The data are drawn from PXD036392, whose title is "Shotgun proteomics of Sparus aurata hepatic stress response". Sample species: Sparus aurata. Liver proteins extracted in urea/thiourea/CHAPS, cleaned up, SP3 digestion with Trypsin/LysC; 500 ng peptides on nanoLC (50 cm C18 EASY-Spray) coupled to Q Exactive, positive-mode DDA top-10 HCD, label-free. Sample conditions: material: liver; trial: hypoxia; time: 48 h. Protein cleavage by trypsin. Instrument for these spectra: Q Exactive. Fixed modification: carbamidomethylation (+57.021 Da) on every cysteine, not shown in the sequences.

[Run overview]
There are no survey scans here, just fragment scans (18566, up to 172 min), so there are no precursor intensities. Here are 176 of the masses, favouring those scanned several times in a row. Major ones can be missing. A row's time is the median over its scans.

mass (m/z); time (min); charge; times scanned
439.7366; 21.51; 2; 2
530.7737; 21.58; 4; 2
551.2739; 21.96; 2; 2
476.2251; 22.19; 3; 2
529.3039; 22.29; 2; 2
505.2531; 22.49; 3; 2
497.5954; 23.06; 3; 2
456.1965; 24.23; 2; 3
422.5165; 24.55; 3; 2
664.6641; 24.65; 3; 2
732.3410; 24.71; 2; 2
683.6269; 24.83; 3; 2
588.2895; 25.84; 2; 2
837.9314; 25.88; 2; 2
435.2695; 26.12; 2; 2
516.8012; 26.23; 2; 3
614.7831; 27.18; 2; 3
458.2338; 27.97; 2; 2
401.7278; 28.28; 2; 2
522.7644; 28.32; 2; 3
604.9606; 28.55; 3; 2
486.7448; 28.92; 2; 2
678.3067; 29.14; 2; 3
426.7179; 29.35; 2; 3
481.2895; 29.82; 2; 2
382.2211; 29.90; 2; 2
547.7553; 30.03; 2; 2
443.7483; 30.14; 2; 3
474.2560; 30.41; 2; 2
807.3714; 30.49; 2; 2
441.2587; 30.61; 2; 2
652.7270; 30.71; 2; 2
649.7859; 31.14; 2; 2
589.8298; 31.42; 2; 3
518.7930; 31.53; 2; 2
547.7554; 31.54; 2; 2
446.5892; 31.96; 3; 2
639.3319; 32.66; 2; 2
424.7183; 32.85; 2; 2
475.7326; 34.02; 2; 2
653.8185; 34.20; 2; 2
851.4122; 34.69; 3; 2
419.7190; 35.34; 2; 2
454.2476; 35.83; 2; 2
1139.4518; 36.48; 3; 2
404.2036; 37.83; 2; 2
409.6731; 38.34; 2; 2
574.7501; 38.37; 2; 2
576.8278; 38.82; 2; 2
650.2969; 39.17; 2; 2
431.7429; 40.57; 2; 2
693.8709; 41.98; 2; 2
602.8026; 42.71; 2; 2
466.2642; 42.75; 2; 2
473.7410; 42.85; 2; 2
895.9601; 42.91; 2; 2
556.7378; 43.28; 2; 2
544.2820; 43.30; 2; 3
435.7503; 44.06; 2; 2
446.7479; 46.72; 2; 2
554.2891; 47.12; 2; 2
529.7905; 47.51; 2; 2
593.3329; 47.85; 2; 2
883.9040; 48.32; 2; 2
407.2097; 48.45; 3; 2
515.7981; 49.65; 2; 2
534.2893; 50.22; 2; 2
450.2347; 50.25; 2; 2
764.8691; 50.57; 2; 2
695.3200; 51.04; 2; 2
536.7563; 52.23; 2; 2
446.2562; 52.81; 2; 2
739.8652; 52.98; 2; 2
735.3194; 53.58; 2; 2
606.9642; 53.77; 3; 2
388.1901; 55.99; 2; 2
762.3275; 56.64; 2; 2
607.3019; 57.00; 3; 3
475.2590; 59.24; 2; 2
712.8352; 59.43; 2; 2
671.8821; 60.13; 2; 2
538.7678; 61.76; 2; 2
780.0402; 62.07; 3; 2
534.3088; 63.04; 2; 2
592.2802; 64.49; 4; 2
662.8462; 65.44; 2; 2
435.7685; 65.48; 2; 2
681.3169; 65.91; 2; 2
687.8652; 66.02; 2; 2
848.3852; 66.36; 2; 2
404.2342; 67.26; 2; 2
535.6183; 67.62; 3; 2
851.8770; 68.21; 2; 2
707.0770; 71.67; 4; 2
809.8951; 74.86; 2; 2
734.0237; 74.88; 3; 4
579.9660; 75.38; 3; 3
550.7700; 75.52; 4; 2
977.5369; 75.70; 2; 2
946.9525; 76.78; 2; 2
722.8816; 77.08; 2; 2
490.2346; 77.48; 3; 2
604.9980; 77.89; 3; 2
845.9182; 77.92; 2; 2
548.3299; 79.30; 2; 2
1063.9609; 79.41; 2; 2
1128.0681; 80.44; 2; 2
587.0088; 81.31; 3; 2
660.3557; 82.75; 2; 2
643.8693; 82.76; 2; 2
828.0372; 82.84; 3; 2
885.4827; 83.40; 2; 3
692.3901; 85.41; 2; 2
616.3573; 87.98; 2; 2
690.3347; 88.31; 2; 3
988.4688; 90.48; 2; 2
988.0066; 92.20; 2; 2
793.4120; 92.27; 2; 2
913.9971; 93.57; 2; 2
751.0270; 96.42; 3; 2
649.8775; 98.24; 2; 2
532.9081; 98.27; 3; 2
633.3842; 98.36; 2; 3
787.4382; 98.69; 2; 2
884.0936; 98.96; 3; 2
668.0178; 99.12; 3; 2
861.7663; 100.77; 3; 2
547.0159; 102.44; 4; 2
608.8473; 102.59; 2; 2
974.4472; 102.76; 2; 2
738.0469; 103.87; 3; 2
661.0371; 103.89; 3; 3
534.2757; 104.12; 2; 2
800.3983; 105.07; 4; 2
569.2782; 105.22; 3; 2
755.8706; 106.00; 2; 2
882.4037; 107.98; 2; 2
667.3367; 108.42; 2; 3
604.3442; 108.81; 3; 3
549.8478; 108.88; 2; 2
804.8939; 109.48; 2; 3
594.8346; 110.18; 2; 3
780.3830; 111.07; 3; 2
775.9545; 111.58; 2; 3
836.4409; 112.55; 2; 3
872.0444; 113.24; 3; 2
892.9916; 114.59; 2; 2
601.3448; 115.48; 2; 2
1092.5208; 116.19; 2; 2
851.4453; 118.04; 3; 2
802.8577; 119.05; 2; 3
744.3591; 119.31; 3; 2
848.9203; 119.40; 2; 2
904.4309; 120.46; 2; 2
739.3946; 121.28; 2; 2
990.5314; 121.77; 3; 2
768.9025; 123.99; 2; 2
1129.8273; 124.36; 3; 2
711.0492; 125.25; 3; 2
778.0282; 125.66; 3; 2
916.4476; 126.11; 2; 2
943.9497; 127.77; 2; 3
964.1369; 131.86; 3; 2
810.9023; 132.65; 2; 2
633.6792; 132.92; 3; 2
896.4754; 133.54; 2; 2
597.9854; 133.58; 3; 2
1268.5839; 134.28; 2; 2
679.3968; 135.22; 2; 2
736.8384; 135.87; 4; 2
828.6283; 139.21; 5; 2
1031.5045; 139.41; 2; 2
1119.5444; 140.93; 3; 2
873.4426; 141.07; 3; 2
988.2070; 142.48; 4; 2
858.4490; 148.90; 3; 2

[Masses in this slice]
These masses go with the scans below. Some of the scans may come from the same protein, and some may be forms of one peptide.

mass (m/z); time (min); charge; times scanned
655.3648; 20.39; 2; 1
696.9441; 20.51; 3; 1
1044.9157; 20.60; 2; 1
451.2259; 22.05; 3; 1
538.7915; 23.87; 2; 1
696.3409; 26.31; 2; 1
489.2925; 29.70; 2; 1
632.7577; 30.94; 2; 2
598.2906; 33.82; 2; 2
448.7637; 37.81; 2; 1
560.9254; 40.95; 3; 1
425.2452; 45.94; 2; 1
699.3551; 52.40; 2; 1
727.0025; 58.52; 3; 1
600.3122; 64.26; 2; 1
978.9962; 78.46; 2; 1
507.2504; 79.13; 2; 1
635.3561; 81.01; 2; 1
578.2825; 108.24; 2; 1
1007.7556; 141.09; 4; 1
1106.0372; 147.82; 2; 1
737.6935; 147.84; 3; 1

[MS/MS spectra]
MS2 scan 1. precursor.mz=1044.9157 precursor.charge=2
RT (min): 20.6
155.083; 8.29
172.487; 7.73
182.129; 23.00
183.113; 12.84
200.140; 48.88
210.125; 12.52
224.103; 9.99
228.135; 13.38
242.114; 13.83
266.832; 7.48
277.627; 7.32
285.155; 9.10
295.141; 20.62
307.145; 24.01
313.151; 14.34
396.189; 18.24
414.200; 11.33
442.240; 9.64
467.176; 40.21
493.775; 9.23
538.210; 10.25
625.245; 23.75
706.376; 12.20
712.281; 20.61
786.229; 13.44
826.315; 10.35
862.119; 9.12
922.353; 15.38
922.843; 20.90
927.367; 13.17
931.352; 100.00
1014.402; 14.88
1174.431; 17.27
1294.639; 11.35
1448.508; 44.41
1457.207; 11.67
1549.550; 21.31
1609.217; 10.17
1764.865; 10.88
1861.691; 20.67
Ion assignments: 307.145: y2 +CK, 467.176: y3 +C, 538.210: y4 +A, 625.245: y5 +S, 712.281: y6 +S, 826.315: y7 +N, 927.367: y8 +T, 1014.402: y9 +S, 1174.431: y10 +C, 1448.508: y13 +GGC, 1549.550: y14 +T, 1861.691: y18, 931.352: y18(2+), 228.135: b2 +QV, 922.353: y18-18(2+), 922.843: y18-17(2+), 210.125: b2-18, 200.140: a2, 155.083: PG internal, 224.103: PGS-18 internal, 242.114: PGS internal, 313.151: PGSA internal, 414.200: PGSAT internal
Peptide matches:
- QVPGSATGGCCSTNSSACCK (0.99)
From: Arsenite methyltransferase (AS3MT, A0A671TYC6)

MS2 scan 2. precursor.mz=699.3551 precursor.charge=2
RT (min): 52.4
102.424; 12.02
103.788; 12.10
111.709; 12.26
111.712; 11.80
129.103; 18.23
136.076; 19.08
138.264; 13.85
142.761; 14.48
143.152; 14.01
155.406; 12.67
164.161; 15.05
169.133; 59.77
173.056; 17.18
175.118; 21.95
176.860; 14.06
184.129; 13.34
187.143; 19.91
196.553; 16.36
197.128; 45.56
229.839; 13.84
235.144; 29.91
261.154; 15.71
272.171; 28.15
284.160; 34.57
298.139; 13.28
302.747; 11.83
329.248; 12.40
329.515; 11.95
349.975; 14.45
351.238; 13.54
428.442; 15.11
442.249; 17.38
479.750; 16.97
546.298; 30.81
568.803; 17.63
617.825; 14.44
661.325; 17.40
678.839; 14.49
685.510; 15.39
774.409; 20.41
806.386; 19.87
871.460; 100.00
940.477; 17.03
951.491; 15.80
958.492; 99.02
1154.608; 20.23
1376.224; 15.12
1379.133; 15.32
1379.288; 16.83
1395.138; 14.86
Ion assignments: 175.118: y1 +R, 546.298: y6, 661.325: y7 +D, 774.409: y8 +I, 871.460: y9 +P, 958.492: y10 +S, 479.750: y10(2+), 1154.608: y12 +PV, 173.056: b2 +DG, 940.477: y10-18, 568.803: y12-18(2+), 284.160: PVS internal
Peptide matches:
- DGAPVSPIDTAGAAR (0.99)
From: Peroxisomal membrane protein 2 (PXMP2, A0A671XCY6)

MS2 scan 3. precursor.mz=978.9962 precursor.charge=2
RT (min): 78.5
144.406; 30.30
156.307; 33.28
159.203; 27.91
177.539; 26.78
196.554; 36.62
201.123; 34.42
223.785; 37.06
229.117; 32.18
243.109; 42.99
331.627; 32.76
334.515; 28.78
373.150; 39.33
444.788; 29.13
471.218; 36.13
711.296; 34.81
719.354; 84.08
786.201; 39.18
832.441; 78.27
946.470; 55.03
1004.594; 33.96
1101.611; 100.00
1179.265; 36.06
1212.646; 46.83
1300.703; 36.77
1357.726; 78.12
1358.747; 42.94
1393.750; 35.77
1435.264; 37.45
Ion assignments: 719.354: y6, 832.441: y7 +I, 1101.611: y10 +GLV, 1300.703: y12 +AQ, 1357.726: y13 +G, 229.117: b2 +VE, 471.218: b4 +NQ, 1212.646: y11-17, 711.296: b7-17, 201.123: a2, 243.109: NQ internal
Peptide matches:
- VENQEGAQGLVINDTELK (0.90)
From: Adenylyl cyclase-associated protein (CAP1, A0A671U7N5)

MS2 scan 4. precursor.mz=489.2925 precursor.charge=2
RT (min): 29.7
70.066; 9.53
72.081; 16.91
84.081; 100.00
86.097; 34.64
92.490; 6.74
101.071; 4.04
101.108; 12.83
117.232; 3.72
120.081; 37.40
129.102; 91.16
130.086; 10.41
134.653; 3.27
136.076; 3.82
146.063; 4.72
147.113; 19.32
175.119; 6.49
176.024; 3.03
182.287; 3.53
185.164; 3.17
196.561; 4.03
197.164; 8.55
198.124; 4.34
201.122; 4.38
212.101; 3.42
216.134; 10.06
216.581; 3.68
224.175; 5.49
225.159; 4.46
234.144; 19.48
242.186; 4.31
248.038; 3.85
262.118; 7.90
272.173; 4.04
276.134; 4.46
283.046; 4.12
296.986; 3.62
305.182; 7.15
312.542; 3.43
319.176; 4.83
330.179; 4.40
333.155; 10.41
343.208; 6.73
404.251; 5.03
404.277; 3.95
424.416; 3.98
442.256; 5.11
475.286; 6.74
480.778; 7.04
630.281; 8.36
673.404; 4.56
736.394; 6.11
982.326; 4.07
Ion assignments: 147.113: y1 +K, 234.144: y2 +S, 305.182: y3 +A, 404.251: y4 +V, 475.286: y5 +A, 736.394: y7 +NF, 242.186: b2 +KL, 673.404: b6, 129.102: y1-18, 130.086: y1-17, 216.134: y2-18, 224.175: b2-18, 225.159: b2-17, 101.108: a1, 480.778: precursor-17(2+), 333.155: NFA internal, 72.081: imm V, 84.081: imm K-17, 86.097: imm L/I, 120.081: imm F
Peptide matches:
- KLNFAVASK (0.99)
From: Protein disulfide-isomerase (PDIA3, A0A671XUZ4)

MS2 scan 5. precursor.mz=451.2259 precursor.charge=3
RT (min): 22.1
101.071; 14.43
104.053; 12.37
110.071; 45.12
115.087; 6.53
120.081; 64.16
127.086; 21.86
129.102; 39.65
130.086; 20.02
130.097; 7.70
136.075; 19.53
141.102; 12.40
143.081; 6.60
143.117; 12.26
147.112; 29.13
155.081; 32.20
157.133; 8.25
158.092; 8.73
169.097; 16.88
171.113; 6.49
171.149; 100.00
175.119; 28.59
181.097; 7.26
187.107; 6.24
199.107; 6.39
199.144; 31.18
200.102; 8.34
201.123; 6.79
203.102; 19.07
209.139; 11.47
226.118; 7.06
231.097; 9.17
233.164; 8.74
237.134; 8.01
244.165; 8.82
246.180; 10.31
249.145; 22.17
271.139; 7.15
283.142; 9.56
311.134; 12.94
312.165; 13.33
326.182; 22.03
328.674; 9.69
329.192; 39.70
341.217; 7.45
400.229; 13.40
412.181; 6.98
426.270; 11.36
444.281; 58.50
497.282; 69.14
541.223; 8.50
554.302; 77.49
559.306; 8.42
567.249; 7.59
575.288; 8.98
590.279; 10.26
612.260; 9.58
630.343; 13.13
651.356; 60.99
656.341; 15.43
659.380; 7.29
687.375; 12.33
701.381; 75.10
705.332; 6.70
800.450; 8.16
Ion assignments: 175.119: y1 +R, 329.192: y3 +PG, 400.229: y4 +A, 497.282: y5 +P, 249.145: y5(2+), 554.302: y6 +G, 651.356: y7 +P, 326.182: y7(2+), 231.097: b2 +TE, 158.092: y1-17, 312.165: y3-17, 541.223: b6-18, 612.260: b7-18, 203.102: a2, 200.102: AGA internal, 226.118: APG internal, 271.139: AGAA internal
Peptide matches:
- TEEAGAAAPGPAPGR (0.99)
From: OCIA domain containing 2 (OCIAD2, A0A671YB54)
Looks chimeric with: VVAADPTVK, charge 2, m/z 450.26; its peaks: 147.112: y1, 199.144: b2, 246.180: y2, 341.217: b4, 444.281: y4, 559.306: y5, 630.343: y6, 701.381: y7, 800.450: y8

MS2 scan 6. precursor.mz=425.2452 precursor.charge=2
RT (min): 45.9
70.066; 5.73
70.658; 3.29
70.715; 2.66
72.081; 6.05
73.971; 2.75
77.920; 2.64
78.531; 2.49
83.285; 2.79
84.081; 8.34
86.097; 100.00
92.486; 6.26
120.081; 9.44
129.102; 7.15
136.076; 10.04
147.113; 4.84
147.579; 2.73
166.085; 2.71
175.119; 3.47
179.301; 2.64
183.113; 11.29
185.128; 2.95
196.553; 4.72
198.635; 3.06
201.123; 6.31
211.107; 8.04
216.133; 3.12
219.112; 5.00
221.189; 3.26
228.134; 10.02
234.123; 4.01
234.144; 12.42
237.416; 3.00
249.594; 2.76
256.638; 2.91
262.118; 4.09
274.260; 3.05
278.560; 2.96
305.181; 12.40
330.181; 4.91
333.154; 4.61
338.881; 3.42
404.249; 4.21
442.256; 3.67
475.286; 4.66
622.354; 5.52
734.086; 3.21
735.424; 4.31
Against scan 4, the neutral mass is about 128.09 Da lighter. Recurring here: that scan's y1, y2, y3, y4 and y5.
Ion assignments: 147.113: y1 +K, 234.144: y2 +S, 305.181: y3 +A, 404.249: y4 +V, 475.286: y5 +A, 622.354: y6 +F, 228.134: b2 +LN, 129.102: y1-18, 216.133: y2-18, 211.107: b2-17, 219.112: FA internal, 234.123: NF-28 internal, 262.118: NF internal, 333.154: NFA internal, 72.081: imm V, 84.081: imm K-17, 86.097: imm L/I, 120.081: imm F
Peptide matches:
- LNFAVASK (0.99)
From: Protein disulfide-isomerase (PDIA3, A0A671XUZ4)

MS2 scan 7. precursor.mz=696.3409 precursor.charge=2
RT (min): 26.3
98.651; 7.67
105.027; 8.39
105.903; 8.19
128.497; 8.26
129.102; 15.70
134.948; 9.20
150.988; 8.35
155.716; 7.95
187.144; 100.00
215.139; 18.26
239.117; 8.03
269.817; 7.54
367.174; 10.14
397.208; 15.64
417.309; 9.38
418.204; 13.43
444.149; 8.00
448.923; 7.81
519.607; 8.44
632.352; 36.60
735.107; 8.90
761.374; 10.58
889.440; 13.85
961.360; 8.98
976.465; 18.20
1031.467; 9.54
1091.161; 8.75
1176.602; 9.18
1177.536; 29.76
Ion assignments: 418.204: y3 +ENR, 761.374: y6 +TEL, 889.440: y7 +Q, 976.465: y8 +S, 1177.536: y10 +SN, 215.139: b2 +TI, 187.144: a2
Peptide matches:
- TISNSQTELENR (0.90)
From: Golgin subfamily A member 5 (GOLGA5, A0A671XFX6)

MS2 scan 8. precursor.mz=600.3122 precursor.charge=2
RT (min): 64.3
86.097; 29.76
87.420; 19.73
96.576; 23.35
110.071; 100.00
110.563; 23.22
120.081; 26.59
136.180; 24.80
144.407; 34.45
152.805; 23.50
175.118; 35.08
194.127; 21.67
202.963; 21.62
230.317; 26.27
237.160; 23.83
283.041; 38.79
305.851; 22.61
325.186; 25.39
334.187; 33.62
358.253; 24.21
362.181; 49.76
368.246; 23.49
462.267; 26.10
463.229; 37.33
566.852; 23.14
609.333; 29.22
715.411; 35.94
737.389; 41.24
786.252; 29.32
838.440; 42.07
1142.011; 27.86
Ion assignments: 175.118: y1 +R, 462.267: y4 +SSL, 609.333: y5 +F, 737.389: y6 +Q, 838.440: y7 +T, 362.181: b3 +(-17.03)-QIH, 463.229: b4 +T, 334.187: a3, 86.097: imm L/I, 110.071: imm H, 120.081: imm F
Peptide matches:
- (-17.03)-QIHTQFSSLR (0.99)
From: 4-hydroxyphenylpyruvate dioxygenase (hpda, A0A671TRB6)

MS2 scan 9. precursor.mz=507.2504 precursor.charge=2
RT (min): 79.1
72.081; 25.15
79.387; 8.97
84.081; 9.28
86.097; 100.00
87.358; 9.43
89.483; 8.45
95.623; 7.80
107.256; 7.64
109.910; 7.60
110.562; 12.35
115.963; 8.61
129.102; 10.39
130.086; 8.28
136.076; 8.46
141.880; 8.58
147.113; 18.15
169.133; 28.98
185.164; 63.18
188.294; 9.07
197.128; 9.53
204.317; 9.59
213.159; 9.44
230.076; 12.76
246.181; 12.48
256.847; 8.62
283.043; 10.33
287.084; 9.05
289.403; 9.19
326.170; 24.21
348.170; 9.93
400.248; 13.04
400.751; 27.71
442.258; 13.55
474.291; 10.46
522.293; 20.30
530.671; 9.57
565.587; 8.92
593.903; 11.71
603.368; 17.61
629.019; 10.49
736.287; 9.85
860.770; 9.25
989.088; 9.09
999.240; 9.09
Ion assignments: 147.113: y1 +K, 246.181: y2 +V, 474.291: y4 +LD, 230.076: b2 +DN, 129.102: y1-18, 130.086: y1-17, 72.081: imm V, 84.081: imm K-17, 86.097: imm L/I, 136.076: imm Y
Peptide matches:
- DNFYLDVK (0.95)
From: NAD(P) transhydrogenase, mitochondrial (NNT, A0A671Y162)

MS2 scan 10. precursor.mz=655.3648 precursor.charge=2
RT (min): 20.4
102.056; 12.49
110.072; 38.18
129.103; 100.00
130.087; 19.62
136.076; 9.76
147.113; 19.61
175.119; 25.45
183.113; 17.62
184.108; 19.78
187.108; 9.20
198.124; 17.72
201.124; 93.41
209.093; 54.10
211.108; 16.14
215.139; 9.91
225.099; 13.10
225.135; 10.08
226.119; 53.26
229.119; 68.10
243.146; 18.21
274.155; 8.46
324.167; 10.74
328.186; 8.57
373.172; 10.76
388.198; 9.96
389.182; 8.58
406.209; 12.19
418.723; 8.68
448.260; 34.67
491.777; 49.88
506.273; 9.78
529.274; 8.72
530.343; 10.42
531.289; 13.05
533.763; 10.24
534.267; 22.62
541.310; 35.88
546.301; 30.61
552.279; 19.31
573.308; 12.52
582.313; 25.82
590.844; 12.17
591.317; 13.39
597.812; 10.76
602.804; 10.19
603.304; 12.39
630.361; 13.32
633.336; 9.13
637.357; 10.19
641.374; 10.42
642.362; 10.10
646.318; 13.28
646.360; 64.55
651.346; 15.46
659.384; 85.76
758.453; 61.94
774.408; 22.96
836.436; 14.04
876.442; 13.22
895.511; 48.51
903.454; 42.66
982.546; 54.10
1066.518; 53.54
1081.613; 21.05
Ion assignments: 147.113: y1 +K, 546.301: y4 +RQD, 659.384: y5 +I, 758.453: y6 +V, 895.511: y7 +H, 448.260: y7(2+), 982.546: y8 +S, 491.777: y8(2+), 1081.613: y9 +V, 541.310: y9(2+), 590.844: y10(2+) +V, 229.119: b2 +EV, 328.186: b3 +V, 552.279: b5 +SH, 651.346: b6 +V, 582.313: b10(2+), 129.103: y1-18, 130.087: y1-17, 373.172: y3-17, 529.274: y4-17, 641.374: y5-18, 642.362: y5-17, 211.108: b2-18, 534.267: b5-18, 633.336: b6-18, 573.308: b10-18(2+), 102.056: a1, 201.124: a2, 646.360: precursor-18(2+), 187.108: VS internal, 225.099: SH internal, 324.167: VSH internal, 110.072: imm H
Peptide matches:
- EVVSHVIRQDK (0.99)
From: 4-hydroxyphenylpyruvate dioxygenase (hpda, A0A671TRB6)

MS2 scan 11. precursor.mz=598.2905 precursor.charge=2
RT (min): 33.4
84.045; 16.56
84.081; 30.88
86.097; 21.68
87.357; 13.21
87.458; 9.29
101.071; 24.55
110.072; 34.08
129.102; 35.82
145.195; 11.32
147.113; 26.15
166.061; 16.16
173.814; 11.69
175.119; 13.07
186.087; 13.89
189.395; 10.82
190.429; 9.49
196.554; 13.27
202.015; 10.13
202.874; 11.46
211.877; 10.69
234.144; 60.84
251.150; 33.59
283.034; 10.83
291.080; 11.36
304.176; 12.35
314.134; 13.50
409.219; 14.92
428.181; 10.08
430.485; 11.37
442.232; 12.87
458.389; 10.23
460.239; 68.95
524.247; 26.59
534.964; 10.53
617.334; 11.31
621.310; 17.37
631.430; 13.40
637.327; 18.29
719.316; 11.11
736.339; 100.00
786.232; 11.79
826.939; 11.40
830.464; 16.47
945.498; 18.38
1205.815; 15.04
Ion assignments: 147.113: y1 +K, 234.144: y2 +S, 460.239: y4 +PE, 304.176: b2 +RF, 621.310: b5 +PGY, 736.339: b6 +D, 129.102: y1-18, 442.232: y4-18, 719.316: b6-17, 314.134: PES internal, 84.045: imm E-18, 84.081: imm K-17
Peptide matches:
- RFPGYDPESK (0.99)
From: Large ribosomal subunit protein uL18 (RPL5, A0A671V307)

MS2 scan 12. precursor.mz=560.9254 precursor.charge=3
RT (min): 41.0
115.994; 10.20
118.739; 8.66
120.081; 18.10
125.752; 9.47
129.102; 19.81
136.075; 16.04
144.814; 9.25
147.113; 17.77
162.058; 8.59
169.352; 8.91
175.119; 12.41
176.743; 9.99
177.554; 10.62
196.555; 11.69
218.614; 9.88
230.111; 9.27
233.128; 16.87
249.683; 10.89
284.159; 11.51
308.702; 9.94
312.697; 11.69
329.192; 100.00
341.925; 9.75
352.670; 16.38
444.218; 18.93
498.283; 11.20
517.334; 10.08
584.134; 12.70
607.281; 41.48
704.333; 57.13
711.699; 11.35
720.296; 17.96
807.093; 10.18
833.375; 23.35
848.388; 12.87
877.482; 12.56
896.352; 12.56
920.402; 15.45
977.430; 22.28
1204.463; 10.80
Ion assignments: 175.119: y1 +R, 329.192: y3 +GP, 444.218: y4 +D, 607.281: y5 +Y, 704.333: y6 +P, 352.670: y6(2+), 848.388: y8 +SG, 833.375: b7, 920.402: b8 +S, 977.430: b9 +G, 120.081: imm F, 136.075: imm Y
Peptide matches:
- IFRDGEDSGPYDGPR (0.99)
From: Protein disulfide-isomerase (PDIA3, A0A671XUZ4)

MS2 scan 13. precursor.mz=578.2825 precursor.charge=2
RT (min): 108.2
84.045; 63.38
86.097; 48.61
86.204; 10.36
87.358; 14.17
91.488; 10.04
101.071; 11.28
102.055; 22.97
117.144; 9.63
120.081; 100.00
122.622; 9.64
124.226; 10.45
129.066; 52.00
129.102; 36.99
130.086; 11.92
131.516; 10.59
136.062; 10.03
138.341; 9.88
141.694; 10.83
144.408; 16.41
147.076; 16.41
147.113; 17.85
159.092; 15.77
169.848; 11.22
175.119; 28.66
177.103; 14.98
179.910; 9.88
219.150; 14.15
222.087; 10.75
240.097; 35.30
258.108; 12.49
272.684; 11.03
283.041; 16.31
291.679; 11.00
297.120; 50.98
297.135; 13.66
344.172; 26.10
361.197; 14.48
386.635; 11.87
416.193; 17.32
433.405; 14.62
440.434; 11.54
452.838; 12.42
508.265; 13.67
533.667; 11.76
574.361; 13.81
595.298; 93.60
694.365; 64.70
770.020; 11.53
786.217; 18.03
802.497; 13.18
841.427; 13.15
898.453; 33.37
Ion assignments: 175.119: y1 +R, 361.197: y2 +W, 508.265: y3 +F, 595.298: y4 +S, 694.365: y5 +V, 841.427: y6 +F, 898.453: y7 +G, 258.108: b2 +EQ, 344.172: y2-17, 240.097: b2-18, 297.120: b3-18, 102.055: a1, 84.045: imm E-18, 101.071: imm Q, 120.081: imm F, 159.092: imm W
Peptide matches:
- EQGFVSFWR (0.99)
From: ADP/ATP translocase (si:dkey-251i10.1, A0A671YVT8)

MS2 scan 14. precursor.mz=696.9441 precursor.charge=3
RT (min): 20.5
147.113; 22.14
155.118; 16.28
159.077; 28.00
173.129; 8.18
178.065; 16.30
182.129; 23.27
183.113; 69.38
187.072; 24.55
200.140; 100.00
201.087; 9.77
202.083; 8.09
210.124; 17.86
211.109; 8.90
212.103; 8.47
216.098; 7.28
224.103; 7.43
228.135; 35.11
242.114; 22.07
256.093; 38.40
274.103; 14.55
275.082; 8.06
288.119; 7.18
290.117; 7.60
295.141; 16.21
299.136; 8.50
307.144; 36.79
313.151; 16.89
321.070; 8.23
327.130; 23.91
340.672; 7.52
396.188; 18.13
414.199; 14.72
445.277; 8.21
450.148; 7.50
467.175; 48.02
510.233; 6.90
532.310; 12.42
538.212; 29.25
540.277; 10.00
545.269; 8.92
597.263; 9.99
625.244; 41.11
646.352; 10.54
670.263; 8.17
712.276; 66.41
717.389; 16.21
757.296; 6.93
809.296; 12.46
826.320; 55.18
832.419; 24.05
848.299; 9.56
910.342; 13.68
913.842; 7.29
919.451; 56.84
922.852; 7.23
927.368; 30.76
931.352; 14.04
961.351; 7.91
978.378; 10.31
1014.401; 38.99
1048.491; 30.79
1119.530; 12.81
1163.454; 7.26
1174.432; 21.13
The same neutral mass as scan 1, at another charge and at about the same time. Recurring here: that scan's y4, y5, y6, y7, y8, y9, y10 and y18(2+).
Ion assignments: 147.113: y1 +K, 307.144: y2 +C, 467.175: y3 +C, 538.212: y4 +A, 625.244: y5 +S, 712.276: y6 +S, 826.320: y7 +N, 927.368: y8 +T, 1014.401: y9 +S, 1174.432: y10 +C, 931.352: y18(2+), 228.135: b2 +QV, 540.277: b6, 290.117: y2-17, 450.148: y3-17, 809.296: y7-17, 910.342: y8-17, 210.124: b2-18, 211.109: b2-17, 200.140: a2, 159.077: SA internal, 202.083: NS internal, 216.098: TN internal, 224.103: PGS-18 internal, 242.114: PGS internal, 275.082: GGC internal, 313.151: PGSA internal, 321.070: CC internal, 414.199: PGSAT internal
Peptide matches:
- QVPGSATGGCCSTNSSACCK (0.99)
From: Arsenite methyltransferase (AS3MT, A0A671TYC6)

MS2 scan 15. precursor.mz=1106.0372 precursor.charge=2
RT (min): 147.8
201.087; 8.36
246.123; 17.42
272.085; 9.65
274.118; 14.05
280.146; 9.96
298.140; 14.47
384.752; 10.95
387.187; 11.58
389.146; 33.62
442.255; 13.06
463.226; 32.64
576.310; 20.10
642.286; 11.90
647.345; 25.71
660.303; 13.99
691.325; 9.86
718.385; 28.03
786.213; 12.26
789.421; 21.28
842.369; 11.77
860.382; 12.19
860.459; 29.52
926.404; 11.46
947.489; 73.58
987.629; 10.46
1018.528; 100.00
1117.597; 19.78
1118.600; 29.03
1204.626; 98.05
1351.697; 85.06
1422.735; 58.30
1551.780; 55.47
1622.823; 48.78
Ion assignments: 463.226: y4, 576.310: y5 +L, 647.345: y6 +A, 718.385: y7 +A, 789.421: y8 +A, 860.459: y9 +A, 947.489: y10 +S, 1018.528: y11 +A, 1117.597: y12 +V, 1204.626: y13 +S, 1351.697: y14 +F, 1422.735: y15 +A, 1551.780: y16 +E, 1622.823: y17 +A, 274.118: b2 +SW, 389.146: b3 +D, 660.303: b6 +SLA, 860.382: b8 +EA, 642.286: b6-18, 842.369: b8-18, 246.123: a2, 201.087: AE internal, 387.187: DSLA internal
Peptide matches:
- SWDSLAEAFSVASAAAALSSNR (0.99)
From: Dolichyl-diphosphooligosaccharide--protein glycosyltransferase subunit 2 (RPN2, A0A671Z421)

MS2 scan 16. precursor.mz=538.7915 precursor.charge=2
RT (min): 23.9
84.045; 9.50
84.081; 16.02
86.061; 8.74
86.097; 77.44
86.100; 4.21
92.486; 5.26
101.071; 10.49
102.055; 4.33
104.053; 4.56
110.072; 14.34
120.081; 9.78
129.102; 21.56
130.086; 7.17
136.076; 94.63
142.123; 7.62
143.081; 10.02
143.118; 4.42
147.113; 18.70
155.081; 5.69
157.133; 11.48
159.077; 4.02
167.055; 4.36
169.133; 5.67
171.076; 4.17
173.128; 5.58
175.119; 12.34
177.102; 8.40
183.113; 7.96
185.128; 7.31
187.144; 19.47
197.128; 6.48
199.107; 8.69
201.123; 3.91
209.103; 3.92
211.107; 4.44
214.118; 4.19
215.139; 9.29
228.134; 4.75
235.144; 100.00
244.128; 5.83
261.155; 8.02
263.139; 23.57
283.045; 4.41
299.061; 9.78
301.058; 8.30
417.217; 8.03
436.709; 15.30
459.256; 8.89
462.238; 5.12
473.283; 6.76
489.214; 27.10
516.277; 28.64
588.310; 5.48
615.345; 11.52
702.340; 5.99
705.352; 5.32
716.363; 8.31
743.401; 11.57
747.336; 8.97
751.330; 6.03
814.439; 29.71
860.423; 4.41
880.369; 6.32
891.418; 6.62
Ion assignments: 147.113: y1 +K, 261.155: y2 +N, 459.256: y4 +PT, 516.277: y5 +G, 615.345: y6 +V, 743.401: y8 +GA, 814.439: y9 +A, 263.139: b2 +YV, 462.238: b5 +AGA, 129.102: y1-18, 130.086: y1-17, 244.128: y2-17, 235.144: a2, 155.081: GP internal, 199.107: PT internal, 228.134: VAG internal, 84.081: imm K-17, 136.076: imm Y
Peptide matches:
- YVAGAVGPTNK (0.99)
From: Methionine synthase (MTR, A0A671USN6)

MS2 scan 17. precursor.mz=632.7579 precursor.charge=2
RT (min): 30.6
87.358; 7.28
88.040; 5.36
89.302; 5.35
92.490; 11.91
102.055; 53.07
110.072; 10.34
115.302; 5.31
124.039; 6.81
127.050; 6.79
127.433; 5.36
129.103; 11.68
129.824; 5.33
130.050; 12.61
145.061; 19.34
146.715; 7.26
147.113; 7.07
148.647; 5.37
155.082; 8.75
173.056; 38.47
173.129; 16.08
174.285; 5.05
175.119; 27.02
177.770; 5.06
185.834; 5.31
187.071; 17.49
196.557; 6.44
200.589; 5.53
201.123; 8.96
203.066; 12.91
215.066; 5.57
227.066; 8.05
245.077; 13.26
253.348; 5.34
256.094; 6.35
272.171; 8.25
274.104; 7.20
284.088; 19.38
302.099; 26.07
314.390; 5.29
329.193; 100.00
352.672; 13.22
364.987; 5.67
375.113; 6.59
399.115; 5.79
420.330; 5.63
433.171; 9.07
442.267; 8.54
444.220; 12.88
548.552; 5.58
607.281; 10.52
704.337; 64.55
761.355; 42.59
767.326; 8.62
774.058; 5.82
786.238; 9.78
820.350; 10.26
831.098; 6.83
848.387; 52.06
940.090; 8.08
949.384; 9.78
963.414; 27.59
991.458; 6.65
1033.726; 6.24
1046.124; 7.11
Relative to scan 12, this peptide measures about 416.25 Da lighter. Recurring here: that scan's y1, y3, y4, y5, y6, y6(2+) and y8.
Ion assignments: 175.119: y1 +R, 272.171: y2 +P, 329.193: y3 +G, 444.220: y4 +D, 607.281: y5 +Y, 704.337: y6 +P, 352.672: y6(2+), 761.355: y7 +G, 848.387: y8 +S, 963.414: y9 +D, 173.056: b2 +DG, 302.099: b3 +E, 284.088: b3-18, 399.115: b4-18, 88.040: a1, 145.061: a2, 274.104: a3, 155.082: GP internal, 187.071: GE internal, 203.066: DS internal, 227.066: ED-18 internal, 245.077: ED internal, 433.171: GPYD internal, 102.055: imm E
Peptide matches:
- DGEDSGPYDGPR (0.99)
From: Protein disulfide-isomerase (PDIA3, A0A671XUZ4)

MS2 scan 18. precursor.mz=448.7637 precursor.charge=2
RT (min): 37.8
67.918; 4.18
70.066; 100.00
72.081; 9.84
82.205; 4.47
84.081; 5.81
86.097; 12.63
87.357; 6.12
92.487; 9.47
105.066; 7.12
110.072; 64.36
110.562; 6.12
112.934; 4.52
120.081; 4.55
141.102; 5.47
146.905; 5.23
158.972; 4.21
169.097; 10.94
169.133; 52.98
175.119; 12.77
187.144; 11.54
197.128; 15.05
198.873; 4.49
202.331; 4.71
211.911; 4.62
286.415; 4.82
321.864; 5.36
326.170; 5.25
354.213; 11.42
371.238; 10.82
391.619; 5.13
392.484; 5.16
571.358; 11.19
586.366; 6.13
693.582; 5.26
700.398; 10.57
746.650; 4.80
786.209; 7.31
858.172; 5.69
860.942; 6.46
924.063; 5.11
Ion assignments: 175.119: y1 +R, 371.238: y3 +PV, 571.358: y5 +SL, 700.398: y6 +E, 197.128: b2 +PV, 326.170: b3 +E, 354.213: y3-17, 169.133: a2, 70.066: imm P, 72.081: imm V, 86.097: imm L/I
Peptide matches:
- PVESLPVR (0.90)
From: Peroxisomal membrane protein 2 (PXMP2, A0A671XCY6)

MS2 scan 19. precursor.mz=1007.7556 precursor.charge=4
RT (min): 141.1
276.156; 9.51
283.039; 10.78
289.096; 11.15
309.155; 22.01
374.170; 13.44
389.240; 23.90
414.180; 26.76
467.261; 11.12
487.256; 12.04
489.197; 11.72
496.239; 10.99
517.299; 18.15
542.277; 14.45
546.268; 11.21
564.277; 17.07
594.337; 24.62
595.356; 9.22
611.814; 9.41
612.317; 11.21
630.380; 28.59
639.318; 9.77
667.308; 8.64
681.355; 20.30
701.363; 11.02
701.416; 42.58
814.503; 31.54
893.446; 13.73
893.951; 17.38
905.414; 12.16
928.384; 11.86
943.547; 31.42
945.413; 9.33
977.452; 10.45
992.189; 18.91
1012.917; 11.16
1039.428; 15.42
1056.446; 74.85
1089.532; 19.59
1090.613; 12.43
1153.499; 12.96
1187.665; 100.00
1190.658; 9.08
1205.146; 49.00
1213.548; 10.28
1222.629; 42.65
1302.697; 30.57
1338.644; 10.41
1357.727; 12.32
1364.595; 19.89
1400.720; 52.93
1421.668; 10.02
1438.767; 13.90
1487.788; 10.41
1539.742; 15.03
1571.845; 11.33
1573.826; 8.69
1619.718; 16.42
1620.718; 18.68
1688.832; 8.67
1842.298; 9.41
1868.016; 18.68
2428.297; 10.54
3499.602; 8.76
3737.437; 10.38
Ion assignments: 276.156: y2 +EK, 389.240: y3 +L, 517.299: y4 +Q, 630.380: y5 +L, 701.416: y6 +A, 814.503: y7 +L, 943.547: y8 +E, 1090.613: y9 +F, 1187.665: y10 +P, 594.337: y10(2+), 1302.697: y11 +D, 1868.016: y17, 1205.146: y22(2+), 667.308: b5, 928.384: b7 +TC, 1056.446: b8 +Q, 1153.499: b9 +P, 1364.595: b12 +PGG, 1619.718: b15 +PSA, 1039.428: b8-17, 639.318: a5, 289.096: CQ internal, 309.155: PPGG internal, 374.170: PFE internal, 414.180: PCGV internal, 467.261: PQAGI internal, 487.256: PFEL internal, 489.197: DPFE internal, 542.277: PCGVK internal, 1620.718: b15+i
Peptide matches:
- FKEDFTCQPPGGPSAPCGVKPQAGIVDPFELALQLEK (0.99)
From: Arsenite methyltransferase (AS3MT, A0A671TYC6)

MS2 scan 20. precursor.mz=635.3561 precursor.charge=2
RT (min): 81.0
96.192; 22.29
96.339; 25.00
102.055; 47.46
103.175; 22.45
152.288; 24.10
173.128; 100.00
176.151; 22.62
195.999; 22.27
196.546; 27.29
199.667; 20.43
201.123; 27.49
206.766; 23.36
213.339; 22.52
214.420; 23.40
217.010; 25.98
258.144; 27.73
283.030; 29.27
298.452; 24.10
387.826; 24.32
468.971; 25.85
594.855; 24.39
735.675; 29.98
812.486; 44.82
Ion assignments: 812.486: y7, 201.123: b2 +SL, 258.144: b3 +G, 173.128: a2, 102.055: imm E
Peptide matches:
- SLGAEPLEVNLK (0.90)
From: NAD(P) transhydrogenase, mitochondrial (NNT, A0A671Y162)

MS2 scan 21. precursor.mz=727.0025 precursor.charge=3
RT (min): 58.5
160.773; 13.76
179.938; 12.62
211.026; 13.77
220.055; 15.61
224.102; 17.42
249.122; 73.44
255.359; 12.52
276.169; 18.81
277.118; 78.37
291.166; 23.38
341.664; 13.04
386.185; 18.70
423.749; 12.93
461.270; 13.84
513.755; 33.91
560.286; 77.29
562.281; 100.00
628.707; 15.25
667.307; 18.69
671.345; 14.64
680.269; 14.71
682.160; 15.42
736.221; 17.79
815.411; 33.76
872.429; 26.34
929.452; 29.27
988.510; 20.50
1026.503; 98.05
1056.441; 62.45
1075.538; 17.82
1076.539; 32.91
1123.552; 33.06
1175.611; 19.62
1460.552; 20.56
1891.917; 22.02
Ion assignments: 560.286: y5, 815.411: y8 +PSA, 872.429: y9 +G, 929.452: y10 +G, 1026.503: y11 +P, 513.755: y11(2+), 1123.552: y12 +P, 562.281: y12(2+), 276.169: b2 +FK, 667.307: b5 +EDF, 1056.441: b8 +TCQ, 249.122: FT internal
Peptide matches:
- FKEDFTCQPPGGPSAPCGVK (0.90)
From: Arsenite methyltransferase (AS3MT, A0A671TYC6)

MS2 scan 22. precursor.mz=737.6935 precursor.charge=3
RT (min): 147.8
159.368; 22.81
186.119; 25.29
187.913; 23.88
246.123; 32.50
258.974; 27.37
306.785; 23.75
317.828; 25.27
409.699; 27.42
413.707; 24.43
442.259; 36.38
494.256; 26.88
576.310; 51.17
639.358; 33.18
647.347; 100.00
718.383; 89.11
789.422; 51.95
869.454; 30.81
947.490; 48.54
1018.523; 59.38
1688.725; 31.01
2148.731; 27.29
Same neutral mass as scan 15, in a different charge state and at about the same time. Recurring here: that scan's y5, y6, y7, y8, y10 and y11.
Ion assignments: 576.310: y5, 647.347: y6 +A, 718.383: y7 +A, 789.422: y8 +A, 947.490: y10 +SA, 1018.523: y11 +A, 246.123: a2
Peptide matches:
- SWDSLAEAFSVASAAAALSSNR (0.90)
From: Dolichyl-diphosphooligosaccharide--protein glycosyltransferase subunit 2 (RPN2, A0A671Z421)

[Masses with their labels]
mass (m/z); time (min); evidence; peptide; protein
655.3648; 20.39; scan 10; EVVSHVIRQDK; hpda
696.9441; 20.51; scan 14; QVPGSATGGCCSTNSSACCK; AS3MT
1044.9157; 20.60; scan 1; QVPGSATGGCCSTNSSACCK; AS3MT
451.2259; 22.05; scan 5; TEEAGAAAPGPAPGR; OCIAD2
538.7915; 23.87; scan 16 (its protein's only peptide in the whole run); YVAGAVGPTNK; MTR (rests on one peptide)
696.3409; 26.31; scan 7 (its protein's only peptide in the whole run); TISNSQTELENR; GOLGA5 (rests on one peptide)
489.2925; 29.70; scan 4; KLNFAVASK; PDIA3
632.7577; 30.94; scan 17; DGEDSGPYDGPR; PDIA3
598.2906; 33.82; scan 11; RFPGYDPESK; RPL5
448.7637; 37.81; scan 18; PVESLPVR; PXMP2
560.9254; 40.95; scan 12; IFRDGEDSGPYDGPR; PDIA3
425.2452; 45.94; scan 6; LNFAVASK; PDIA3
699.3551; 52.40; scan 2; DGAPVSPIDTAGAAR; PXMP2
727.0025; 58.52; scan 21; FKEDFTCQPPGGPSAPCGVK; AS3MT
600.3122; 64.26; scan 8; (-17.03)-QIHTQFSSLR; hpda
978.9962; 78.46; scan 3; VENQEGAQGLVINDTELK; CAP1
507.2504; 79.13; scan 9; DNFYLDVK; NNT
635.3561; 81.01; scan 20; SLGAEPLEVNLK; NNT
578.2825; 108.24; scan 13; EQGFVSFWR; si:dkey-251i10.1
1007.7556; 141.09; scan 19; FKEDFTCQPPGGPSAPCGVKPQAGIVDPFELALQLEK; AS3MT
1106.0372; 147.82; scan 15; SWDSLAEAFSVASAAAALSSNR; RPN2
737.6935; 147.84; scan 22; SWDSLAEAFSVASAAAALSSNR; RPN2

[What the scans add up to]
- Scans 1, 14, 19 and 21: 3 peptides of Arsenite methyltransferase (AS3MT, A0A671TYC6). These scans cover residues 320-376 of its 376 residues.
- Scans 2 and 18: 2 peptides of Peroxisomal membrane protein 2 (PXMP2, A0A671XCY6). These scans cover residues 2-9 and 59-73 of its 194 residues.
- Scans 4, 6, 12 and 17: 4 peptides of Protein disulfide-isomerase (PDIA3, A0A671XUZ4). These scans cover residues 98-112 and 289-297 of its 504 residues.
- Scans 8 and 10: 2 peptides of 4-hydroxyphenylpyruvate dioxygenase (hpda, A0A671TRB6). These scans cover residues 56-66 and 217-226 of its 395 residues.
- Scans 9 and 20: 2 peptides of NAD(P) transhydrogenase, mitochondrial (NNT, A0A671Y162). These scans cover residues 269-280 and 405-412 of its 1087 residues.